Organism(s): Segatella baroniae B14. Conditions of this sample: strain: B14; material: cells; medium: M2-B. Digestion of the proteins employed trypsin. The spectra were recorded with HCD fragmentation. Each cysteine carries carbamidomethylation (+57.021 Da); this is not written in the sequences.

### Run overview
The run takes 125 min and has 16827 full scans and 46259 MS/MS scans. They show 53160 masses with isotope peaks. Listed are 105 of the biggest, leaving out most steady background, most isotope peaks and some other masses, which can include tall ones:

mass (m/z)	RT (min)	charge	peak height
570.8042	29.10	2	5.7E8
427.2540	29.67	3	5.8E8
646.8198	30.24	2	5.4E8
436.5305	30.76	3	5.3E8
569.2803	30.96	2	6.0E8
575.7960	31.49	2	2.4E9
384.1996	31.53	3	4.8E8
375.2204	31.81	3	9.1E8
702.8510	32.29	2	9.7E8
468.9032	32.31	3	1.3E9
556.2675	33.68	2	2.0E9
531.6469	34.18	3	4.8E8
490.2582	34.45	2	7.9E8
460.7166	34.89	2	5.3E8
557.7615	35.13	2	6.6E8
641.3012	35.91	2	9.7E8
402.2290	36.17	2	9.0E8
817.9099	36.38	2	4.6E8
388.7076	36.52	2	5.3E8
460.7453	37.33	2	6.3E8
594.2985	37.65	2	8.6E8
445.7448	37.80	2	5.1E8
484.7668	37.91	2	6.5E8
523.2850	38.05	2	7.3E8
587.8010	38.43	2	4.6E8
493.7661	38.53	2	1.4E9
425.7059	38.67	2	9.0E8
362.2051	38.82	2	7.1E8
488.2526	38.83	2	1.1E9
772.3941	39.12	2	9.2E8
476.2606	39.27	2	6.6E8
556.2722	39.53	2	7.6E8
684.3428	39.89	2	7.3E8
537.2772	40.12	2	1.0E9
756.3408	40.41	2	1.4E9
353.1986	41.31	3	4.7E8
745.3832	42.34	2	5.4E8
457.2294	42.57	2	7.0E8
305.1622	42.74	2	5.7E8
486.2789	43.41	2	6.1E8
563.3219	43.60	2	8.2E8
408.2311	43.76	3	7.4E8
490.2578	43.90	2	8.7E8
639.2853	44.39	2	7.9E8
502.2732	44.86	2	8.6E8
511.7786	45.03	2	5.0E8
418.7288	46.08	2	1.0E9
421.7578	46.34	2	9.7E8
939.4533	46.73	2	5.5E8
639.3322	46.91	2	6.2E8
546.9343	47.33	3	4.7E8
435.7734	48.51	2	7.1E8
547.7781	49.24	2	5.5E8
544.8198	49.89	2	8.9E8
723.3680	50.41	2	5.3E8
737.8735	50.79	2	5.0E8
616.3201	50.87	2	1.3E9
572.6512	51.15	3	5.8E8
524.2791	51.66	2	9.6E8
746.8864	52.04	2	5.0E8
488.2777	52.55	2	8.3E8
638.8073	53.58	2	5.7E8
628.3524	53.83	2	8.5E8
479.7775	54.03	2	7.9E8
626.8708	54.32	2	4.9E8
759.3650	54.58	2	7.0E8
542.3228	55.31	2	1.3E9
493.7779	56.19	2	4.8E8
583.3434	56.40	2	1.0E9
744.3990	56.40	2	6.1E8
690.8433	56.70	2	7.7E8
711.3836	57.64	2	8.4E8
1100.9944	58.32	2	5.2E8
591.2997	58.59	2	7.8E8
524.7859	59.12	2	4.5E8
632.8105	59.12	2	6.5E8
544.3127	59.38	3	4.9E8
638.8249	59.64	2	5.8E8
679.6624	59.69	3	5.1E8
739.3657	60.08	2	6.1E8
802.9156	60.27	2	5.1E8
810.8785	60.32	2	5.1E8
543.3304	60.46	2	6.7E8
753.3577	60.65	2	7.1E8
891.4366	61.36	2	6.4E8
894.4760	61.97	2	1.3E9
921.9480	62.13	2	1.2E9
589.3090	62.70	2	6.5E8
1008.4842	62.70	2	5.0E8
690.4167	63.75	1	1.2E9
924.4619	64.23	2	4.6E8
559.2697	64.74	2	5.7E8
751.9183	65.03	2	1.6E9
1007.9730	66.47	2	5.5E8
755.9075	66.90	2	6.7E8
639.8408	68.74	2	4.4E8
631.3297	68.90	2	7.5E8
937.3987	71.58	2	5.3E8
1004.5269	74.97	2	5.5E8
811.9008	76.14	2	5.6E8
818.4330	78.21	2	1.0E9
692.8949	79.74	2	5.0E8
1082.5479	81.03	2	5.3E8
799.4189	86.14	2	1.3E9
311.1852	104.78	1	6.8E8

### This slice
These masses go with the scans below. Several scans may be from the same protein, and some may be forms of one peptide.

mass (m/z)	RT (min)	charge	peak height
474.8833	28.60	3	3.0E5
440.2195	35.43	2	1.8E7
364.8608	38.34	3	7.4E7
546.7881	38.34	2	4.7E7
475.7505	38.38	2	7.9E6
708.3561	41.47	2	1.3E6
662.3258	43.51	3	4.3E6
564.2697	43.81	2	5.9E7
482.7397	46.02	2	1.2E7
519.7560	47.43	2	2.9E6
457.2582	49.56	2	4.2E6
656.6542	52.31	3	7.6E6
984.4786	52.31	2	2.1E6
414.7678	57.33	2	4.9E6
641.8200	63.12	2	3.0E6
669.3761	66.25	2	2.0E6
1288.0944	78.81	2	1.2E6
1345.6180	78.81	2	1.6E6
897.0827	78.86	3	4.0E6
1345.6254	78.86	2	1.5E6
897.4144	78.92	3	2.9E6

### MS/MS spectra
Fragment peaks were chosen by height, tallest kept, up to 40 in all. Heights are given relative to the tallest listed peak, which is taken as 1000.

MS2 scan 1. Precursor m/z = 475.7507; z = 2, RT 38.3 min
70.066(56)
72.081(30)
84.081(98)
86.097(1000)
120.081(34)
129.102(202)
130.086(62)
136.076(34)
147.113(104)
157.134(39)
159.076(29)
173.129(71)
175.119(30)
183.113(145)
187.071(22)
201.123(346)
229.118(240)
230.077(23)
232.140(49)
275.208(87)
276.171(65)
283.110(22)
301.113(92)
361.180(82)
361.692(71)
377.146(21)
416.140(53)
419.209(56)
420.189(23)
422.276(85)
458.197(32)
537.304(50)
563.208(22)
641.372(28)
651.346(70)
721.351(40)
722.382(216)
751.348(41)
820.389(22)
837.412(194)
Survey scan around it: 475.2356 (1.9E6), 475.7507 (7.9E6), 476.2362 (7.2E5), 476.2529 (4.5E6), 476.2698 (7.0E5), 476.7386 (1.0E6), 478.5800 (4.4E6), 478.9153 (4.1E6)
ID: LDANDFKK
Estimated confidence: 0.99
Protein: MotA/TolQ/ExbB proton channel family protein (PBR_1102, D8E012, Segatella baroniae)
Peak assignments:
* 84.081 = imm(K-NH3)
* 86.097 = imm(L/I)
* 120.081 = imm(F)
* 129.102 = y1-H2O
* 130.086 = y1-NH3
* 147.113 = y1
* 159.076 = internal-DA-CO
* 187.071 = internal-DA
* 201.123 = a2
* 229.118 = b2
* 230.077 = internal-ND
* 275.208 = y2
* 276.171 = internal-FK
* 301.113 = internal-DAN
* 361.692 = y6++
* 377.146 = internal-NDF
* 416.140 = internal-DAND
* 419.209 = y7++
* 422.276 = y3
* 537.304 = y4
* 651.346 = y5
* 722.382 = y6
* 820.389 = y7-NH3
* 837.412 = y7

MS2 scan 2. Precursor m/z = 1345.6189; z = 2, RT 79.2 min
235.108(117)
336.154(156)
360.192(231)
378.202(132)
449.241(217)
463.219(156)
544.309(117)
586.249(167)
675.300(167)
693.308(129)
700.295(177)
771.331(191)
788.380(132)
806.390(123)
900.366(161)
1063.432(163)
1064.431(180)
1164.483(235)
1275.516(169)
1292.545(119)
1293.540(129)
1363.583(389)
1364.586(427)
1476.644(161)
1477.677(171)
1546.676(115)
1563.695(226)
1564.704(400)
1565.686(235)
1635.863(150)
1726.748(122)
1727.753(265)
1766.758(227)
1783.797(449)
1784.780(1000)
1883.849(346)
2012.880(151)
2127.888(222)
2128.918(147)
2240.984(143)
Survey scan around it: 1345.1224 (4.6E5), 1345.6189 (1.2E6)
ID: LTYALDEVGYSIAQTYEANHTEEA as its M+2 isotope
Estimated confidence: 0.99
Protein: MotA/TolQ/ExbB proton channel family protein (PBR_1102, D8E012, Segatella baroniae)
Peak assignments:
* 235.108 = internal-YA
* 336.154 = internal-TYA
* 360.192 = b3-H2O
* 378.202 = b3
* 449.241 = b4
* 463.219 = internal-YALD
* 544.309 = b5-H2O
* 586.249 = y5
* 700.295 = y6
* 771.331 = y7
* 788.380 = b7-H2O
* 806.390 = b7
* 900.366 = y8
* 1063.432 = y9
* 1064.431 = y9 isotope
* 1164.483 = y10
* 1275.516 = y11-NH3
* 1292.545 = y11
* 1293.540 = y11 isotope
* 1363.583 = y12
* 1364.586 = y12 isotope
* 1476.644 = y13
* 1546.676 = y14-NH3
* 1563.695 = y14
* 1564.704 = y14 isotope
* 1726.748 = y15
* 1727.753 = y15 isotope
* 1766.758 = y16-NH3
* 1783.797 = y16

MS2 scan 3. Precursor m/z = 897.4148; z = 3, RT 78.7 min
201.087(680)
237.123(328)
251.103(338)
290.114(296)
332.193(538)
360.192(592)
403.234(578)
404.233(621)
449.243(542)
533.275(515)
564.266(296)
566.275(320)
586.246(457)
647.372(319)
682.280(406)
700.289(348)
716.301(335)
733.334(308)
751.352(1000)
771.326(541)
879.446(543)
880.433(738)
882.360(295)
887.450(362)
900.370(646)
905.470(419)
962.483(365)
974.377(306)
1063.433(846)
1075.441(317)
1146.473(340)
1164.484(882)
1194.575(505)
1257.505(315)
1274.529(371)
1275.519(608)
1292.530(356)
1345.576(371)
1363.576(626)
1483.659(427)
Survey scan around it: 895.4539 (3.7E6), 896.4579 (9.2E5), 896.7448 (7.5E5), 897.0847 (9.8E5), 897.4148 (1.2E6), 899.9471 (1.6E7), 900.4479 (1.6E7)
ID: LTYALDEVGYSIAQTYEANHTEEA as its M+2 isotope
Estimated confidence: 0.90
Protein: MotA/TolQ/ExbB proton channel family protein (PBR_1102, D8E012, Segatella baroniae)
Peak assignments:
* 201.087 = y2-H2O
* 251.103 = internal-YS
* 360.192 = b3-H2O
* 449.243 = b4
* 586.246 = y5
* 700.289 = y6
* 771.326 = y7
* 882.360 = y8-H2O
* 887.450 = b8-H2O
* 900.370 = y8
* 962.483 = b9
* 1063.433 = y9
* 1146.473 = y10-H2O
* 1164.484 = y10
* 1194.575 = b11-H2O
* 1274.529 = y11-H2O
* 1275.519 = y11-NH3
* 1292.530 = y11
* 1345.576 = y12-H2O
* 1363.576 = y12

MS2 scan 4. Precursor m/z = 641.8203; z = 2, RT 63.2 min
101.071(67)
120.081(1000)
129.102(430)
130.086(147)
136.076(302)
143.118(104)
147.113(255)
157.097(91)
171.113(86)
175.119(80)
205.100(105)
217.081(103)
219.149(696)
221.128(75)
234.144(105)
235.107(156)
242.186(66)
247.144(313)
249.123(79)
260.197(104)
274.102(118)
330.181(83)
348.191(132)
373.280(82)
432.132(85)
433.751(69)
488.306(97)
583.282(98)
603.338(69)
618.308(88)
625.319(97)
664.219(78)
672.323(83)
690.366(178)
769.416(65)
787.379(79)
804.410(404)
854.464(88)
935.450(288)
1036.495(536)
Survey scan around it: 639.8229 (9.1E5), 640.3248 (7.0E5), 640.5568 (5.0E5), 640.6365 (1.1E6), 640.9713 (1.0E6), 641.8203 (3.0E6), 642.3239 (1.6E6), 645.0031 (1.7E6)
ID: VFTMNSDDILK
Estimated confidence: 0.99
Protein: Uncharacterized protein (PBR_1983, D8DWF1, Segatella baroniae)
Peak assignments:
* 120.081 = imm(F)
* 129.102 = y1-H2O
* 130.086 = y1-NH3
* 147.113 = y1
* 219.149 = a2
* 221.128 = internal-FT-CO
* 242.186 = y2-H2O
* 247.144 = b2
* 249.123 = internal-FT
* 260.197 = y2
* 330.181 = b3-H2O
* 348.191 = b3
* 373.280 = y3
* 432.132 = internal-NSDD
* 488.306 = y4
* 583.282 = y10-H2O++
* 603.338 = y5
* 690.366 = y6
* 787.379 = y7-NH3
* 804.410 = y7
* 935.450 = y8
* 1036.495 = y9

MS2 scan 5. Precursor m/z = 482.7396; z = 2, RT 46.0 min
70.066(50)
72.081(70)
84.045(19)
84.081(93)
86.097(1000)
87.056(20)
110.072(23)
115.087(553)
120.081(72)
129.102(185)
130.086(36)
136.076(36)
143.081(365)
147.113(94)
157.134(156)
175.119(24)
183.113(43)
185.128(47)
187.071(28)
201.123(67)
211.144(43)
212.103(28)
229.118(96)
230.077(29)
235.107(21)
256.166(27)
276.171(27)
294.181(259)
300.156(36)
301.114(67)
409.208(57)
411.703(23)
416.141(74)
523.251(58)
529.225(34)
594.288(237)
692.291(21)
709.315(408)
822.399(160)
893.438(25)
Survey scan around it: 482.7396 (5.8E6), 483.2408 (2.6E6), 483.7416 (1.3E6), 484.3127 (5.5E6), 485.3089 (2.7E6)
ID: AALDANDFK
Estimated confidence: 0.99
Protein: MotA/TolQ/ExbB proton channel family protein (PBR_1102, D8E012, Segatella baroniae)
Peak assignments:
* 84.081 = imm(K-NH3)
* 86.097 = imm(L/I)
* 87.056 = imm(N)
* 115.087 = a2
* 120.081 = imm(F)
* 129.102 = y1-H2O
* 130.086 = y1-NH3
* 143.081 = b2
* 147.113 = y1
* 157.134 = internal-AL-CO
* 185.128 = internal-AL
* 187.071 = internal-DA
* 201.123 = internal-LD-CO
* 229.118 = internal-LD
* 230.077 = internal-ND
* 256.166 = b3
* 276.171 = y2-H2O
* 294.181 = y2
* 300.156 = internal-ALD
* 301.114 = internal-DAN
* 409.208 = y3
* 411.703 = y7++
* 416.141 = internal-DAND
* 523.251 = y4
* 594.288 = y5
* 692.291 = y6-NH3
* 709.315 = y6
* 822.399 = y7
* 893.438 = y8

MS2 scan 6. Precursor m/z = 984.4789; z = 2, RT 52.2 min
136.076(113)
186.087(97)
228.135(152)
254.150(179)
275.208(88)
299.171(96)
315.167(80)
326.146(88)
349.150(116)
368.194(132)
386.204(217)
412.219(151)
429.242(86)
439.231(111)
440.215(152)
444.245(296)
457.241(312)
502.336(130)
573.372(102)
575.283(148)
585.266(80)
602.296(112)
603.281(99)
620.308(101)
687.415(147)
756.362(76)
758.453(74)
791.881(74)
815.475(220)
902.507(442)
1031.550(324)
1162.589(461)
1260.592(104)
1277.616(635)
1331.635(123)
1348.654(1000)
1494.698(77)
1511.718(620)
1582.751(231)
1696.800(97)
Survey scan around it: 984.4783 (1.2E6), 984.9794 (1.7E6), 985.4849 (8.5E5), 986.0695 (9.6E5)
ID: ASLNAYADMESGANANLKK
Estimated confidence: 0.99
Protein: MotA/TolQ/ExbB proton channel family protein (PBR_1102, D8E012, Segatella baroniae)
Peak assignments:
* 136.076 = imm(Y)
* 186.087 = internal-NA
* 228.135 = internal-LN
* 254.150 = b3-H2O
* 275.208 = y2
* 299.171 = internal-LNA
* 315.167 = internal-SLN
* 349.150 = internal-NAY
* 368.194 = b4-H2O
* 386.204 = b4
* 429.242 = a5
* 439.231 = b5-H2O
* 440.215 = b5-NH3
* 457.241 = b5
* 502.336 = y4
* 573.372 = y5
* 602.296 = b6-H2O
* 603.281 = b6-NH3
* 620.308 = b6
* 687.415 = y6
* 756.362 = y14++
* 758.453 = y7
* 791.881 = y15++
* 815.475 = y8
* 902.507 = y9
* 1031.550 = y10
* 1162.589 = y11
* 1260.592 = y12-NH3
* 1277.616 = y12
* 1331.635 = y13-NH3
* 1348.654 = y13
* 1494.698 = y14-NH3
* 1511.718 = y14
* 1582.751 = y15
* 1696.800 = y16

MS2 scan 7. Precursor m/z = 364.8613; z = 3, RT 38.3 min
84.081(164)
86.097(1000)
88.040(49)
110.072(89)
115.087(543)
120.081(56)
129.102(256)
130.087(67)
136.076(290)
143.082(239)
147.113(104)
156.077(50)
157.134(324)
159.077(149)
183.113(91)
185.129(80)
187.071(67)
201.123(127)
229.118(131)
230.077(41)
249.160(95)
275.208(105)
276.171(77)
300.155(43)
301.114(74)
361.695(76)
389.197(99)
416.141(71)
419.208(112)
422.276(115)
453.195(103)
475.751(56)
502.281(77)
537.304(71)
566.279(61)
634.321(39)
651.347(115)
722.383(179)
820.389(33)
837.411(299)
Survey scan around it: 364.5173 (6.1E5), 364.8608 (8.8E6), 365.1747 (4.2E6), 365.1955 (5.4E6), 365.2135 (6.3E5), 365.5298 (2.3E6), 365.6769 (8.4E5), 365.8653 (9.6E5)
Compared with scan 5, the neutral mass is about 128.10 Da heavier. Shared peaks include that scan's b2 and y1. Shifted by that mass: scan 5's y2 to 422.276 (y3 here), y3 to 537.304 (y4 here), y4 to 651.347 (y5 here), y5 to 722.383 (y6 here), y6 to 837.411 (y7 here).
ID: AALDANDFKK
Estimated confidence: 0.99
Protein: MotA/TolQ/ExbB proton channel family protein (PBR_1102, D8E012, Segatella baroniae)
Peak assignments:
* 84.081 = imm(K-NH3)
* 86.097 = imm(L/I)
* 88.040 = imm(D)
* 115.087 = a2
* 120.081 = imm(F)
* 129.102 = y1-H2O
* 130.087 = y1-NH3
* 143.082 = b2
* 147.113 = y1
* 157.134 = internal-AL-CO
* 159.077 = internal-DA-CO
* 185.129 = internal-AL
* 187.071 = internal-DA
* 201.123 = internal-LD-CO
* 229.118 = internal-LD
* 230.077 = internal-ND
* 275.208 = y2
* 276.171 = internal-FK
* 300.155 = internal-ALD
* 301.114 = internal-DAN
* 361.695 = y6++
* 416.141 = internal-DAND
* 419.208 = y7++
* 422.276 = y3
* 475.751 = y8++
* 537.304 = y4
* 634.321 = y5-NH3
* 651.347 = y5
* 722.383 = y6
* 820.389 = y7-NH3
* 837.411 = y7

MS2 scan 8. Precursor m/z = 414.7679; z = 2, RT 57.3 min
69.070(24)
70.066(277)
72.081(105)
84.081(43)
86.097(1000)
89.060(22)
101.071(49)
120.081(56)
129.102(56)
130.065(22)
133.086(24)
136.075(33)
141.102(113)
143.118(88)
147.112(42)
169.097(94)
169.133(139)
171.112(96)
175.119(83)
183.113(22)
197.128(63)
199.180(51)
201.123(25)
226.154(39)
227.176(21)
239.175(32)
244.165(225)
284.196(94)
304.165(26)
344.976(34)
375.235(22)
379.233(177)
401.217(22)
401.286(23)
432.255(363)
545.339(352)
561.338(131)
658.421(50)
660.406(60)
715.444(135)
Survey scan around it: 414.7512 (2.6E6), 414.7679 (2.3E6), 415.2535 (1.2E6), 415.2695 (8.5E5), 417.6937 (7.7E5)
ID: LGILGTVR
Estimated confidence: 0.95
Protein: Cysteine desulfurase (PBR_0005, D8DXH5, Segatella baroniae)
Peak assignments:
* 72.081 = imm(V)
* 86.097 = imm(L/I)
* 143.118 = a2
* 171.112 = b2
* 175.119 = y1
* 183.113 = internal-TV-H2O
* 199.180 = internal-IL-CO
* 201.123 = internal-TV
* 227.176 = internal-IL
* 284.196 = b3
* 375.235 = y3
* 432.255 = y4
* 545.339 = y5
* 658.421 = y6
* 715.444 = y7

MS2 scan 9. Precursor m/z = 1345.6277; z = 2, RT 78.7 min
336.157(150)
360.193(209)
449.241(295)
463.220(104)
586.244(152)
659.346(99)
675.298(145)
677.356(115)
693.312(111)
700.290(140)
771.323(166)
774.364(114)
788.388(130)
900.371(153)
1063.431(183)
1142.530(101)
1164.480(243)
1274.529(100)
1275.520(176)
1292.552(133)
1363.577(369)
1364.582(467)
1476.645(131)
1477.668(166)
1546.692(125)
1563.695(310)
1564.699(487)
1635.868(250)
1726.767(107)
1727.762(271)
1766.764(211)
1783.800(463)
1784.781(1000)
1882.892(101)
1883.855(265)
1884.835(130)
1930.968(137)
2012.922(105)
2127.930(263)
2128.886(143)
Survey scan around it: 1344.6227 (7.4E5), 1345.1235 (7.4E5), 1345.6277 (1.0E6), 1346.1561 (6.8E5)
ID: LTYALDEVGYSIAQTYEANHTEEA as its M+2 isotope
Estimated confidence: 0.99
Protein: MotA/TolQ/ExbB proton channel family protein (PBR_1102, D8E012, Segatella baroniae)
Peak assignments:
* 336.157 = internal-TYA
* 360.193 = b3-H2O
* 449.241 = b4
* 463.220 = internal-YALD
* 586.244 = y5
* 659.346 = b6-H2O
* 677.356 = b6
* 700.290 = y6
* 771.323 = y7
* 788.388 = b7-H2O
* 900.371 = y8
* 1063.431 = y9
* 1164.480 = y10
* 1274.529 = y11-H2O
* 1275.520 = y11-NH3
* 1292.552 = y11
* 1363.577 = y12
* 1364.582 = y12 isotope
* 1476.645 = y13
* 1546.692 = y14-NH3
* 1563.695 = y14
* 1564.699 = y14 isotope
* 1726.767 = y15
* 1727.762 = y15 isotope
* 1766.764 = y16-NH3
* 1783.800 = y16

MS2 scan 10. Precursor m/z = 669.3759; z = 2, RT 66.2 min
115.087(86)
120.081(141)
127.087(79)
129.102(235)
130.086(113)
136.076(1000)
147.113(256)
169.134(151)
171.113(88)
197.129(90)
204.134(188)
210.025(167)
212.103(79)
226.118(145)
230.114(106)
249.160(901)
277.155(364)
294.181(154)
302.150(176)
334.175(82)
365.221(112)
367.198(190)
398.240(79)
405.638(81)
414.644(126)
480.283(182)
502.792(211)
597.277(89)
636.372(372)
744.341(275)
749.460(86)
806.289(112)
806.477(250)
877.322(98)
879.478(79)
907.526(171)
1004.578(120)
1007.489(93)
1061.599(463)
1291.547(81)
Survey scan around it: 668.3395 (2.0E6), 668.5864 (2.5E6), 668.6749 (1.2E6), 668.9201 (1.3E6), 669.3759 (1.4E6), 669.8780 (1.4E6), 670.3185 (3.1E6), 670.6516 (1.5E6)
ID: IYGPTGIGVLYGK
Estimated confidence: 0.99
Protein: Cysteine desulfurase (PBR_0005, D8DXH5, Segatella baroniae)
Peak assignments:
* 129.102 = y1-H2O
* 130.086 = y1-NH3
* 136.076 = imm(Y)
* 147.113 = y1
* 171.113 = internal-GI
* 204.134 = y2
* 249.160 = a2
* 277.155 = b2
* 334.175 = b3
* 367.198 = y3
* 480.283 = y4
* 502.792 = y10++
* 636.372 = y6
* 749.460 = y7
* 806.477 = y8
* 907.526 = y9
* 1004.578 = y10
* 1061.599 = y11

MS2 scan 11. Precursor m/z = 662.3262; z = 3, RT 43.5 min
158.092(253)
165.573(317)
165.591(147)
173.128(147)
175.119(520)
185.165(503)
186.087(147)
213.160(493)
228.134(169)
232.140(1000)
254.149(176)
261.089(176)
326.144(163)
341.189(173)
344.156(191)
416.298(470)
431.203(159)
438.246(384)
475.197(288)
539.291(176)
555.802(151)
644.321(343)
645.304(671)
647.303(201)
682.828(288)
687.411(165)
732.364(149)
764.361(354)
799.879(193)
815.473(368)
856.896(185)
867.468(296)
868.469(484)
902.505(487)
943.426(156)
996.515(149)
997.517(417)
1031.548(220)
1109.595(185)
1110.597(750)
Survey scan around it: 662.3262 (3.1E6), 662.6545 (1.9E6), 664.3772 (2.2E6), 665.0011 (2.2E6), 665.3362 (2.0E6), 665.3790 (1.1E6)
ID: ASLNAYADM[Oxidation]ESGANANLKK as its M+1 isotope
Estimated confidence: 0.90
Protein: MotA/TolQ/ExbB proton channel family protein (PBR_1102, D8E012, Segatella baroniae)
Peak assignments:
* 254.149 = b3-H2O
* 647.303 = y12++
* 682.828 = y13++
* 687.411 = y6
* 732.364 = y14-CH4SO++
* 764.361 = y14++
* 799.879 = y15++
* 815.473 = y8
* 856.896 = y16++
* 902.505 = y9
* 1031.548 = y10

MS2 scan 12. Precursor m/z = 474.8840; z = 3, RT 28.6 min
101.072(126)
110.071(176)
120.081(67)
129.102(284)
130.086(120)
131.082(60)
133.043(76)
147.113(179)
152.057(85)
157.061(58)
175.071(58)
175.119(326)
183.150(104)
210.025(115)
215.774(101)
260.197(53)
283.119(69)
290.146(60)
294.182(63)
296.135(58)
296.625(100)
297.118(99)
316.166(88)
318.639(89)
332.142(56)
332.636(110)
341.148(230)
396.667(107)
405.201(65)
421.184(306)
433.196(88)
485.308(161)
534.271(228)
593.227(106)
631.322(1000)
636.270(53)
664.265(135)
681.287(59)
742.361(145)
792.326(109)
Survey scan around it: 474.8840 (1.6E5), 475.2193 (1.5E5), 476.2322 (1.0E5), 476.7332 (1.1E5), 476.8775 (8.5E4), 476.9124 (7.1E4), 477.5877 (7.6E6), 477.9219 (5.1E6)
ID: TGHHCAQPLMDR
Estimated confidence: 0.99
Protein: Cysteine desulfurase (PBR_0005, D8DXH5, Segatella baroniae)
Peak assignments:
* 101.072 = imm(Q)
* 110.071 = imm(H)
* 131.082 = a2
* 133.043 = imm(C(cam))
* 175.119 = y1
* 290.146 = y2
* 296.135 = b3
* 297.118 = b5++
* 316.166 = y5++
* 332.636 = b6++
* 396.667 = b7++
* 405.201 = a4
* 421.184 = y3
* 433.196 = b4
* 534.271 = y4
* 593.227 = b5
* 631.322 = y5
* 636.270 = a6
* 664.265 = b6
* 742.361 = y6-NH3
* 792.326 = b7

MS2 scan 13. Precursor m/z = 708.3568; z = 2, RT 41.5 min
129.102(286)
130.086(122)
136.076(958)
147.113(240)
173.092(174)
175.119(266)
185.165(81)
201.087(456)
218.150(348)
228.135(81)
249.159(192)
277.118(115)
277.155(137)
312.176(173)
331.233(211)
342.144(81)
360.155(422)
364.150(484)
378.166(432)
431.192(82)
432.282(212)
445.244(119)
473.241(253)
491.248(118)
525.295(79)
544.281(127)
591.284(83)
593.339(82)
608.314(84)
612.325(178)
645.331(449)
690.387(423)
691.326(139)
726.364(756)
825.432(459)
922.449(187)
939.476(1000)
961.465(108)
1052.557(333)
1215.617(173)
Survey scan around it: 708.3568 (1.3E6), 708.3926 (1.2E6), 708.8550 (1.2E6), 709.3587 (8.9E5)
ID: AEYLNVNSNVHR
Estimated confidence: 0.99
Protein: Cysteine desulfurase (PBR_0005, D8DXH5, Segatella baroniae)
Peak assignments:
* 136.076 = imm(Y)
* 173.092 = a2
* 175.119 = y1
* 201.087 = b2
* 228.135 = internal-LN
* 249.159 = internal-YL-CO
* 277.155 = internal-YL
* 312.176 = y2
* 364.150 = b3
* 608.314 = y10++
* 612.325 = y5
* 726.364 = y6
* 825.432 = y7
* 922.449 = y8-NH3
* 939.476 = y8
* 1052.557 = y9
* 1215.617 = y10

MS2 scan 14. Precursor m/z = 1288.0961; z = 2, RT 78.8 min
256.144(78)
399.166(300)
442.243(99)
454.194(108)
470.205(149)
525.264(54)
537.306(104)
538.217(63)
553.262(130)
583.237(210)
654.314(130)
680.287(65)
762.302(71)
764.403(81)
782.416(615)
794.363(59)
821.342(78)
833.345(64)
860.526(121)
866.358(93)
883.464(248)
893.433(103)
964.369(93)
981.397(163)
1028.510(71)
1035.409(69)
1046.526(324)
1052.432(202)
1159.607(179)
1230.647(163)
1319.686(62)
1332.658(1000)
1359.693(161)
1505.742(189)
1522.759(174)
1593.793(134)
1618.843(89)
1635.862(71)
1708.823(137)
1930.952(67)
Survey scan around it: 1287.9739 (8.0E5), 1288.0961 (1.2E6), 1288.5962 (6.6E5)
ID: unknown

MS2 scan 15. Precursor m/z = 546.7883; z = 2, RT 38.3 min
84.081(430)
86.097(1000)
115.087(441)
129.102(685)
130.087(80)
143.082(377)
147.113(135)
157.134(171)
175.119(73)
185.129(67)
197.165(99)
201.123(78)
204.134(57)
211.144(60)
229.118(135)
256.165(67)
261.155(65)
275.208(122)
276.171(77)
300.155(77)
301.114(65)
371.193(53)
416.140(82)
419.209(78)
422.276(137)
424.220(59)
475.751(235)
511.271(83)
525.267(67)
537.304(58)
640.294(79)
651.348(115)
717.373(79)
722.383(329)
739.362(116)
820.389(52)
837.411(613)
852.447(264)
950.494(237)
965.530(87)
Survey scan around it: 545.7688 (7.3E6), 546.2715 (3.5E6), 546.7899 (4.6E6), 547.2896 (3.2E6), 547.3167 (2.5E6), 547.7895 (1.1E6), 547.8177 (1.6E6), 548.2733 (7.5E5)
The same neutral mass as scan 7, at another charge and at about the same time. Shared peaks include scan 7's y2, y3, y4, y5, y6, y7, y7++ and y8++.
ID: AALDANDFKK
Estimated confidence: 0.99
Protein: MotA/TolQ/ExbB proton channel family protein (PBR_1102, D8E012, Segatella baroniae)
Peak assignments:
* 84.081 = imm(K-NH3)
* 86.097 = imm(L/I)
* 115.087 = a2
* 129.102 = y1-H2O
* 130.087 = y1-NH3
* 143.082 = b2
* 147.113 = y1
* 157.134 = internal-AL-CO
* 185.129 = internal-AL
* 201.123 = internal-LD-CO
* 229.118 = internal-LD
* 256.165 = b3
* 275.208 = y2
* 276.171 = internal-FK
* 300.155 = internal-ALD
* 301.114 = internal-DAN
* 371.193 = b4
* 416.140 = internal-DAND
* 419.209 = y7++
* 422.276 = y3
* 424.220 = b5-H2O
* 475.751 = y8++
* 511.271 = y9++
* 537.304 = y4
* 651.348 = y5
* 722.383 = y6
* 820.389 = y7-NH3
* 837.411 = y7
* 950.494 = y8
Another precursor seems to contribute: KIIVDTYGGK/2 at m/z 547.32, with y2 204.134, y3 261.155, y5 525.267, y6 640.294, y7 739.362, y8 852.447, y9 965.530

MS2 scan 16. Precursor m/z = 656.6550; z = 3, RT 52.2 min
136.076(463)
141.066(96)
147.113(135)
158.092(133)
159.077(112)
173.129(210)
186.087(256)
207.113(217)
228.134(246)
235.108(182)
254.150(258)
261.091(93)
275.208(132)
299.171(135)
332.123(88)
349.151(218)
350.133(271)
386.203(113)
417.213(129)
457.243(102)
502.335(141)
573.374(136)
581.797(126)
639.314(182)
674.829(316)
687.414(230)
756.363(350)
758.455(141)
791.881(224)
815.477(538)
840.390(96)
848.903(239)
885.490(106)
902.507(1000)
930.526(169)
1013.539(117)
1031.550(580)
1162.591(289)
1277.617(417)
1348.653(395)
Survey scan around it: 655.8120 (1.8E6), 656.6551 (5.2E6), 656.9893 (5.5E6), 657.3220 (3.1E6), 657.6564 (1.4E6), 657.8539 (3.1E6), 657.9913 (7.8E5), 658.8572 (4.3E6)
The same neutral mass as scan 6, at another charge and at about the same time. The peaks in common include scan 6's y8, y9, y10, y11, y12, y13, y14++ and y15++.
ID: ASLNAYADMESGANANLKK
Estimated confidence: 0.99
Protein: MotA/TolQ/ExbB proton channel family protein (PBR_1102, D8E012, Segatella baroniae)
Peak assignments:
* 136.076 = imm(Y)
* 141.066 = b2-H2O
* 147.113 = y1
* 158.092 = internal-NA-CO
* 159.077 = b2
* 186.087 = internal-NA
* 207.113 = internal-AY-CO
* 228.134 = internal-LN
* 235.108 = internal-AY
* 254.150 = b3-H2O
* 261.091 = internal-ME
* 275.208 = y2
* 299.171 = internal-LNA
* 349.151 = internal-NAY
* 350.133 = internal-YAD
* 386.203 = b4
* 457.243 = b5
* 502.335 = y4
* 573.374 = y5
* 581.797 = y11++
* 639.314 = y12++
* 674.829 = y13++
* 687.414 = y6
* 756.363 = y14++
* 758.455 = y7
* 791.881 = y15++
* 815.477 = y8
* 840.390 = y16-NH3++
* 848.903 = y16++
* 902.507 = y9
* 1013.539 = y10-H2O
* 1031.550 = y10
* 1162.591 = y11
* 1277.617 = y12
* 1348.653 = y13

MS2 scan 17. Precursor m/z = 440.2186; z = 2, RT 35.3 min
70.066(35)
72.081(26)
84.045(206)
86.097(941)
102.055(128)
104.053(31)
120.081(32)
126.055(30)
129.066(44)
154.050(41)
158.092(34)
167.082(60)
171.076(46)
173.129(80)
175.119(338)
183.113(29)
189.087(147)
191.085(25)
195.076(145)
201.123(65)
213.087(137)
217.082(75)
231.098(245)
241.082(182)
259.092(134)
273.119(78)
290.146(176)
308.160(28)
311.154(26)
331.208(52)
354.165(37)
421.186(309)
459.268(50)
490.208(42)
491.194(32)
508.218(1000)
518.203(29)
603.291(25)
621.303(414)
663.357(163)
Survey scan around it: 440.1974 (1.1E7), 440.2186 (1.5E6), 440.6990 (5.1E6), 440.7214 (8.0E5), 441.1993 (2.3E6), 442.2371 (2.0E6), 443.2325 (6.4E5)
ID: SEGFQGVR
Estimated confidence: 0.99
Protein: MotA/TolQ/ExbB proton channel family protein (PBR_1102, D8E012, Segatella baroniae)
Peak assignments:
* 72.081 = imm(V)
* 84.045 = imm(E-H2O)
* 102.055 = imm(E)
* 120.081 = imm(F)
* 158.092 = y1-NH3
* 175.119 = y1
* 189.087 = a2
* 217.082 = b2
* 331.208 = y3
* 459.268 = y4
* 663.357 = y6

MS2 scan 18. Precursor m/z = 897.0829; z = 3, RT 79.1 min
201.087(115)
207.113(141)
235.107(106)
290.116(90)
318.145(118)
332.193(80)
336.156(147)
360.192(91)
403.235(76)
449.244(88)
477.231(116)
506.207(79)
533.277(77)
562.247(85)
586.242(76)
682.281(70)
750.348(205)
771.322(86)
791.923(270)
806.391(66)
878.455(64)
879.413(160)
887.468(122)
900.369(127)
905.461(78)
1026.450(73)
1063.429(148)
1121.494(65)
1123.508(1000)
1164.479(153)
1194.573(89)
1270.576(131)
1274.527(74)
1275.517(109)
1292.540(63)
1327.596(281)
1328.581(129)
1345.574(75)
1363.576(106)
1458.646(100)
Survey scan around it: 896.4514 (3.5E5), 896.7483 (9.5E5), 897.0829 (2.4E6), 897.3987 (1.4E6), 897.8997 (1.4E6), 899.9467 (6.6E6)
ID: LTYALDEVGYSIAQTYEANHTEEA as its M+1 isotope
Estimated confidence: 0.90
Protein: MotA/TolQ/ExbB proton channel family protein (PBR_1102, D8E012, Segatella baroniae)
Peak assignments:
* 201.087 = y2-H2O
* 318.145 = internal-TYA-H2O
* 336.156 = internal-TYA
* 360.192 = b3-H2O
* 449.244 = b4
* 586.242 = y5
* 771.322 = y7
* 806.391 = b7
* 900.369 = y8
* 905.461 = b8
* 1063.429 = y9
* 1164.479 = y10
* 1194.573 = b11-H2O
* 1274.527 = y11-H2O
* 1275.517 = y11-NH3
* 1292.540 = y11
* 1345.574 = y12-H2O
* 1363.576 = y12
* 1458.646 = y13-H2O

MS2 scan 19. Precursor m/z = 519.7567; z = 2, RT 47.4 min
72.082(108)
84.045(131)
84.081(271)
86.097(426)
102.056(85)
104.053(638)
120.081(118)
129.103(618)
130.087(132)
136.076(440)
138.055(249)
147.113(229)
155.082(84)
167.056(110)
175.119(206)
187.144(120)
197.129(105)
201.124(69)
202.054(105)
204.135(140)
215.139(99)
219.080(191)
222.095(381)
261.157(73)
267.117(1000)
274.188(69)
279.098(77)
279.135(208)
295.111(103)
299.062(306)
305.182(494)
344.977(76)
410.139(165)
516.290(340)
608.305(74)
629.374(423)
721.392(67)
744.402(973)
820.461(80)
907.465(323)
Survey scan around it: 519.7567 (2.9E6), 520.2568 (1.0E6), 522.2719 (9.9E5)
ID: MYDINQVR
Estimated confidence: 0.99
Protein: Cysteine desulfurase (PBR_0005, D8DXH5, Segatella baroniae)
Peak assignments:
* 72.082 = imm(V)
* 84.045 = imm(Q-NH3)
* 86.097 = imm(L/I)
* 104.053 = imm(M)
* 136.076 = imm(Y)
* 175.119 = y1
* 267.117 = a2
* 274.188 = y2
* 279.098 = internal-YD
* 295.111 = b2
* 410.139 = b3
* 516.290 = y4
* 629.374 = y5
* 744.402 = y6
* 907.465 = y7

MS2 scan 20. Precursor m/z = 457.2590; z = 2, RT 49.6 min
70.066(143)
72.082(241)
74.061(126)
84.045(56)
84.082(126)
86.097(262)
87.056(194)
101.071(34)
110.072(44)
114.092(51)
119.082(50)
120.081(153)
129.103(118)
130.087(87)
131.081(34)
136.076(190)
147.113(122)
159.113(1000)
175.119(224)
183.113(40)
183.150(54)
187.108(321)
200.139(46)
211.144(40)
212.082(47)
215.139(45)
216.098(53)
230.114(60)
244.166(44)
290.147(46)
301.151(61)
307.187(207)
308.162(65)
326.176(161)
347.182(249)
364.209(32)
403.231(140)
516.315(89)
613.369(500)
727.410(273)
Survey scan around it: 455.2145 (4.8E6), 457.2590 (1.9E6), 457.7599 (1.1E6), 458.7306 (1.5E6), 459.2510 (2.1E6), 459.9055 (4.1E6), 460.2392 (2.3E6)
ID: SVNPLLDR
Estimated confidence: 0.99
Protein: Putative TonB protein (PBR_1629, D8DVM2, Segatella baroniae)
Peak assignments:
* 70.066 = imm(P)
* 72.082 = imm(V)
* 86.097 = imm(L/I)
* 87.056 = imm(N)
* 159.113 = a2
* 175.119 = y1
* 183.150 = internal-PL-CO
* 187.108 = b2
* 211.144 = internal-PL
* 290.147 = y2
* 301.151 = b3
* 307.187 = y5++
* 364.209 = y6++
* 403.231 = y3
* 516.315 = y4
* 613.369 = y5
* 727.410 = y6

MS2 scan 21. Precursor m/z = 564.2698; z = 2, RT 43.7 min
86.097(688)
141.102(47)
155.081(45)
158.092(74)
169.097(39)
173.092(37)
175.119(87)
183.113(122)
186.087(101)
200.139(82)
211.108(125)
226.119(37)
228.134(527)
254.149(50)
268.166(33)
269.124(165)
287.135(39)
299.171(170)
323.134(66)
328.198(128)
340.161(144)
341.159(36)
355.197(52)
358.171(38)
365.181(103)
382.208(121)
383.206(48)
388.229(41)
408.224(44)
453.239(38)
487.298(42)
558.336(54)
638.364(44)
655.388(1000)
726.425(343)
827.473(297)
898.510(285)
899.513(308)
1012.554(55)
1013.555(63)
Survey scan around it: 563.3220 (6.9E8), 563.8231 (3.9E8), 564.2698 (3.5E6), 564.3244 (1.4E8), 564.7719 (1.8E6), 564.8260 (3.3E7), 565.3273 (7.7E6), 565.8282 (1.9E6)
ID: none found
Several fragments fit a peptide of similar m/z: INATAPAVNVR/2 at m/z 563.32, with y1 175.119, b2 228.134, b3 299.171, y3 388.229, y4 487.298, y5 558.336, y6 655.388, y7 726.425, y8 827.473, y9 898.510, y10 1012.554

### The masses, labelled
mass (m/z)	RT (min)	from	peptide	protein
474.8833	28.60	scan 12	TGHHCAQPLMDR	Cysteine desulfurase (D8DXH5)
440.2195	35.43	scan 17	SEGFQGVR	MotA/TolQ/ExbB proton channel family protein (D8E012)
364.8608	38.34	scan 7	AALDANDFKK	MotA/TolQ/ExbB proton channel family protein (D8E012)
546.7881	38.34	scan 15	AALDANDFKK	MotA/TolQ/ExbB proton channel family protein (D8E012)
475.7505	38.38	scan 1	LDANDFKK	MotA/TolQ/ExbB proton channel family protein (D8E012)
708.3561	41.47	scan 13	AEYLNVNSNVHR	Cysteine desulfurase (D8DXH5)
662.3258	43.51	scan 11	ASLNAYADM[Oxidation]ESGANANLKK as its M+1 isotope	MotA/TolQ/ExbB proton channel family protein (D8E012)
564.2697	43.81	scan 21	unknown	-
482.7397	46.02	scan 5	AALDANDFK	MotA/TolQ/ExbB proton channel family protein (D8E012)
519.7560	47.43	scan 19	MYDINQVR	Cysteine desulfurase (D8DXH5)
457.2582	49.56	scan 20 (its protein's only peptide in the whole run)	SVNPLLDR	Putative TonB protein (D8DVM2) (rests on one peptide)
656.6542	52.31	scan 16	ASLNAYADMESGANANLKK	MotA/TolQ/ExbB proton channel family protein (D8E012)
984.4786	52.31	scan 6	ASLNAYADMESGANANLKK	MotA/TolQ/ExbB proton channel family protein (D8E012)
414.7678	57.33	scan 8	LGILGTVR	Cysteine desulfurase (D8DXH5)
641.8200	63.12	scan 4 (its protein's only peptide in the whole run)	VFTMNSDDILK	Uncharacterized protein (D8DWF1) (rests on one peptide)
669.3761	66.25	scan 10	IYGPTGIGVLYGK	Cysteine desulfurase (D8DXH5)
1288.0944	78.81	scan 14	unknown	-
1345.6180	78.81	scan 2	LTYALDEVGYSIAQTYEANHTEEA as its M+2 isotope	MotA/TolQ/ExbB proton channel family protein (D8E012)
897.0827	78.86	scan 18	LTYALDEVGYSIAQTYEANHTEEA as its M+1 isotope	MotA/TolQ/ExbB proton channel family protein (D8E012)
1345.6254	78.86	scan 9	LTYALDEVGYSIAQTYEANHTEEA as its M+2 isotope	MotA/TolQ/ExbB proton channel family protein (D8E012)
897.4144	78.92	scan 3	LTYALDEVGYSIAQTYEANHTEEA as its M+2 isotope	MotA/TolQ/ExbB proton channel family protein (D8E012)

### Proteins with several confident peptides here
- Scans 1, 2, 3, 5, 6, 7, 9, 11, 15, 16, 17 and 18: 6 peptides of MotA/TolQ/ExbB proton channel family protein (PBR_1102, D8E012, Segatella baroniae). These scans cover residues 13-20, 109-118, 136-154 and 255-278 of its 278 residues.
- Scans 8, 10, 12, 13 and 19: 5 peptides of Cysteine desulfurase (PBR_0005, D8DXH5, Segatella baroniae). These scans cover residues 1-8, 44-55, 226-238 and 359-378 of its 404 residues.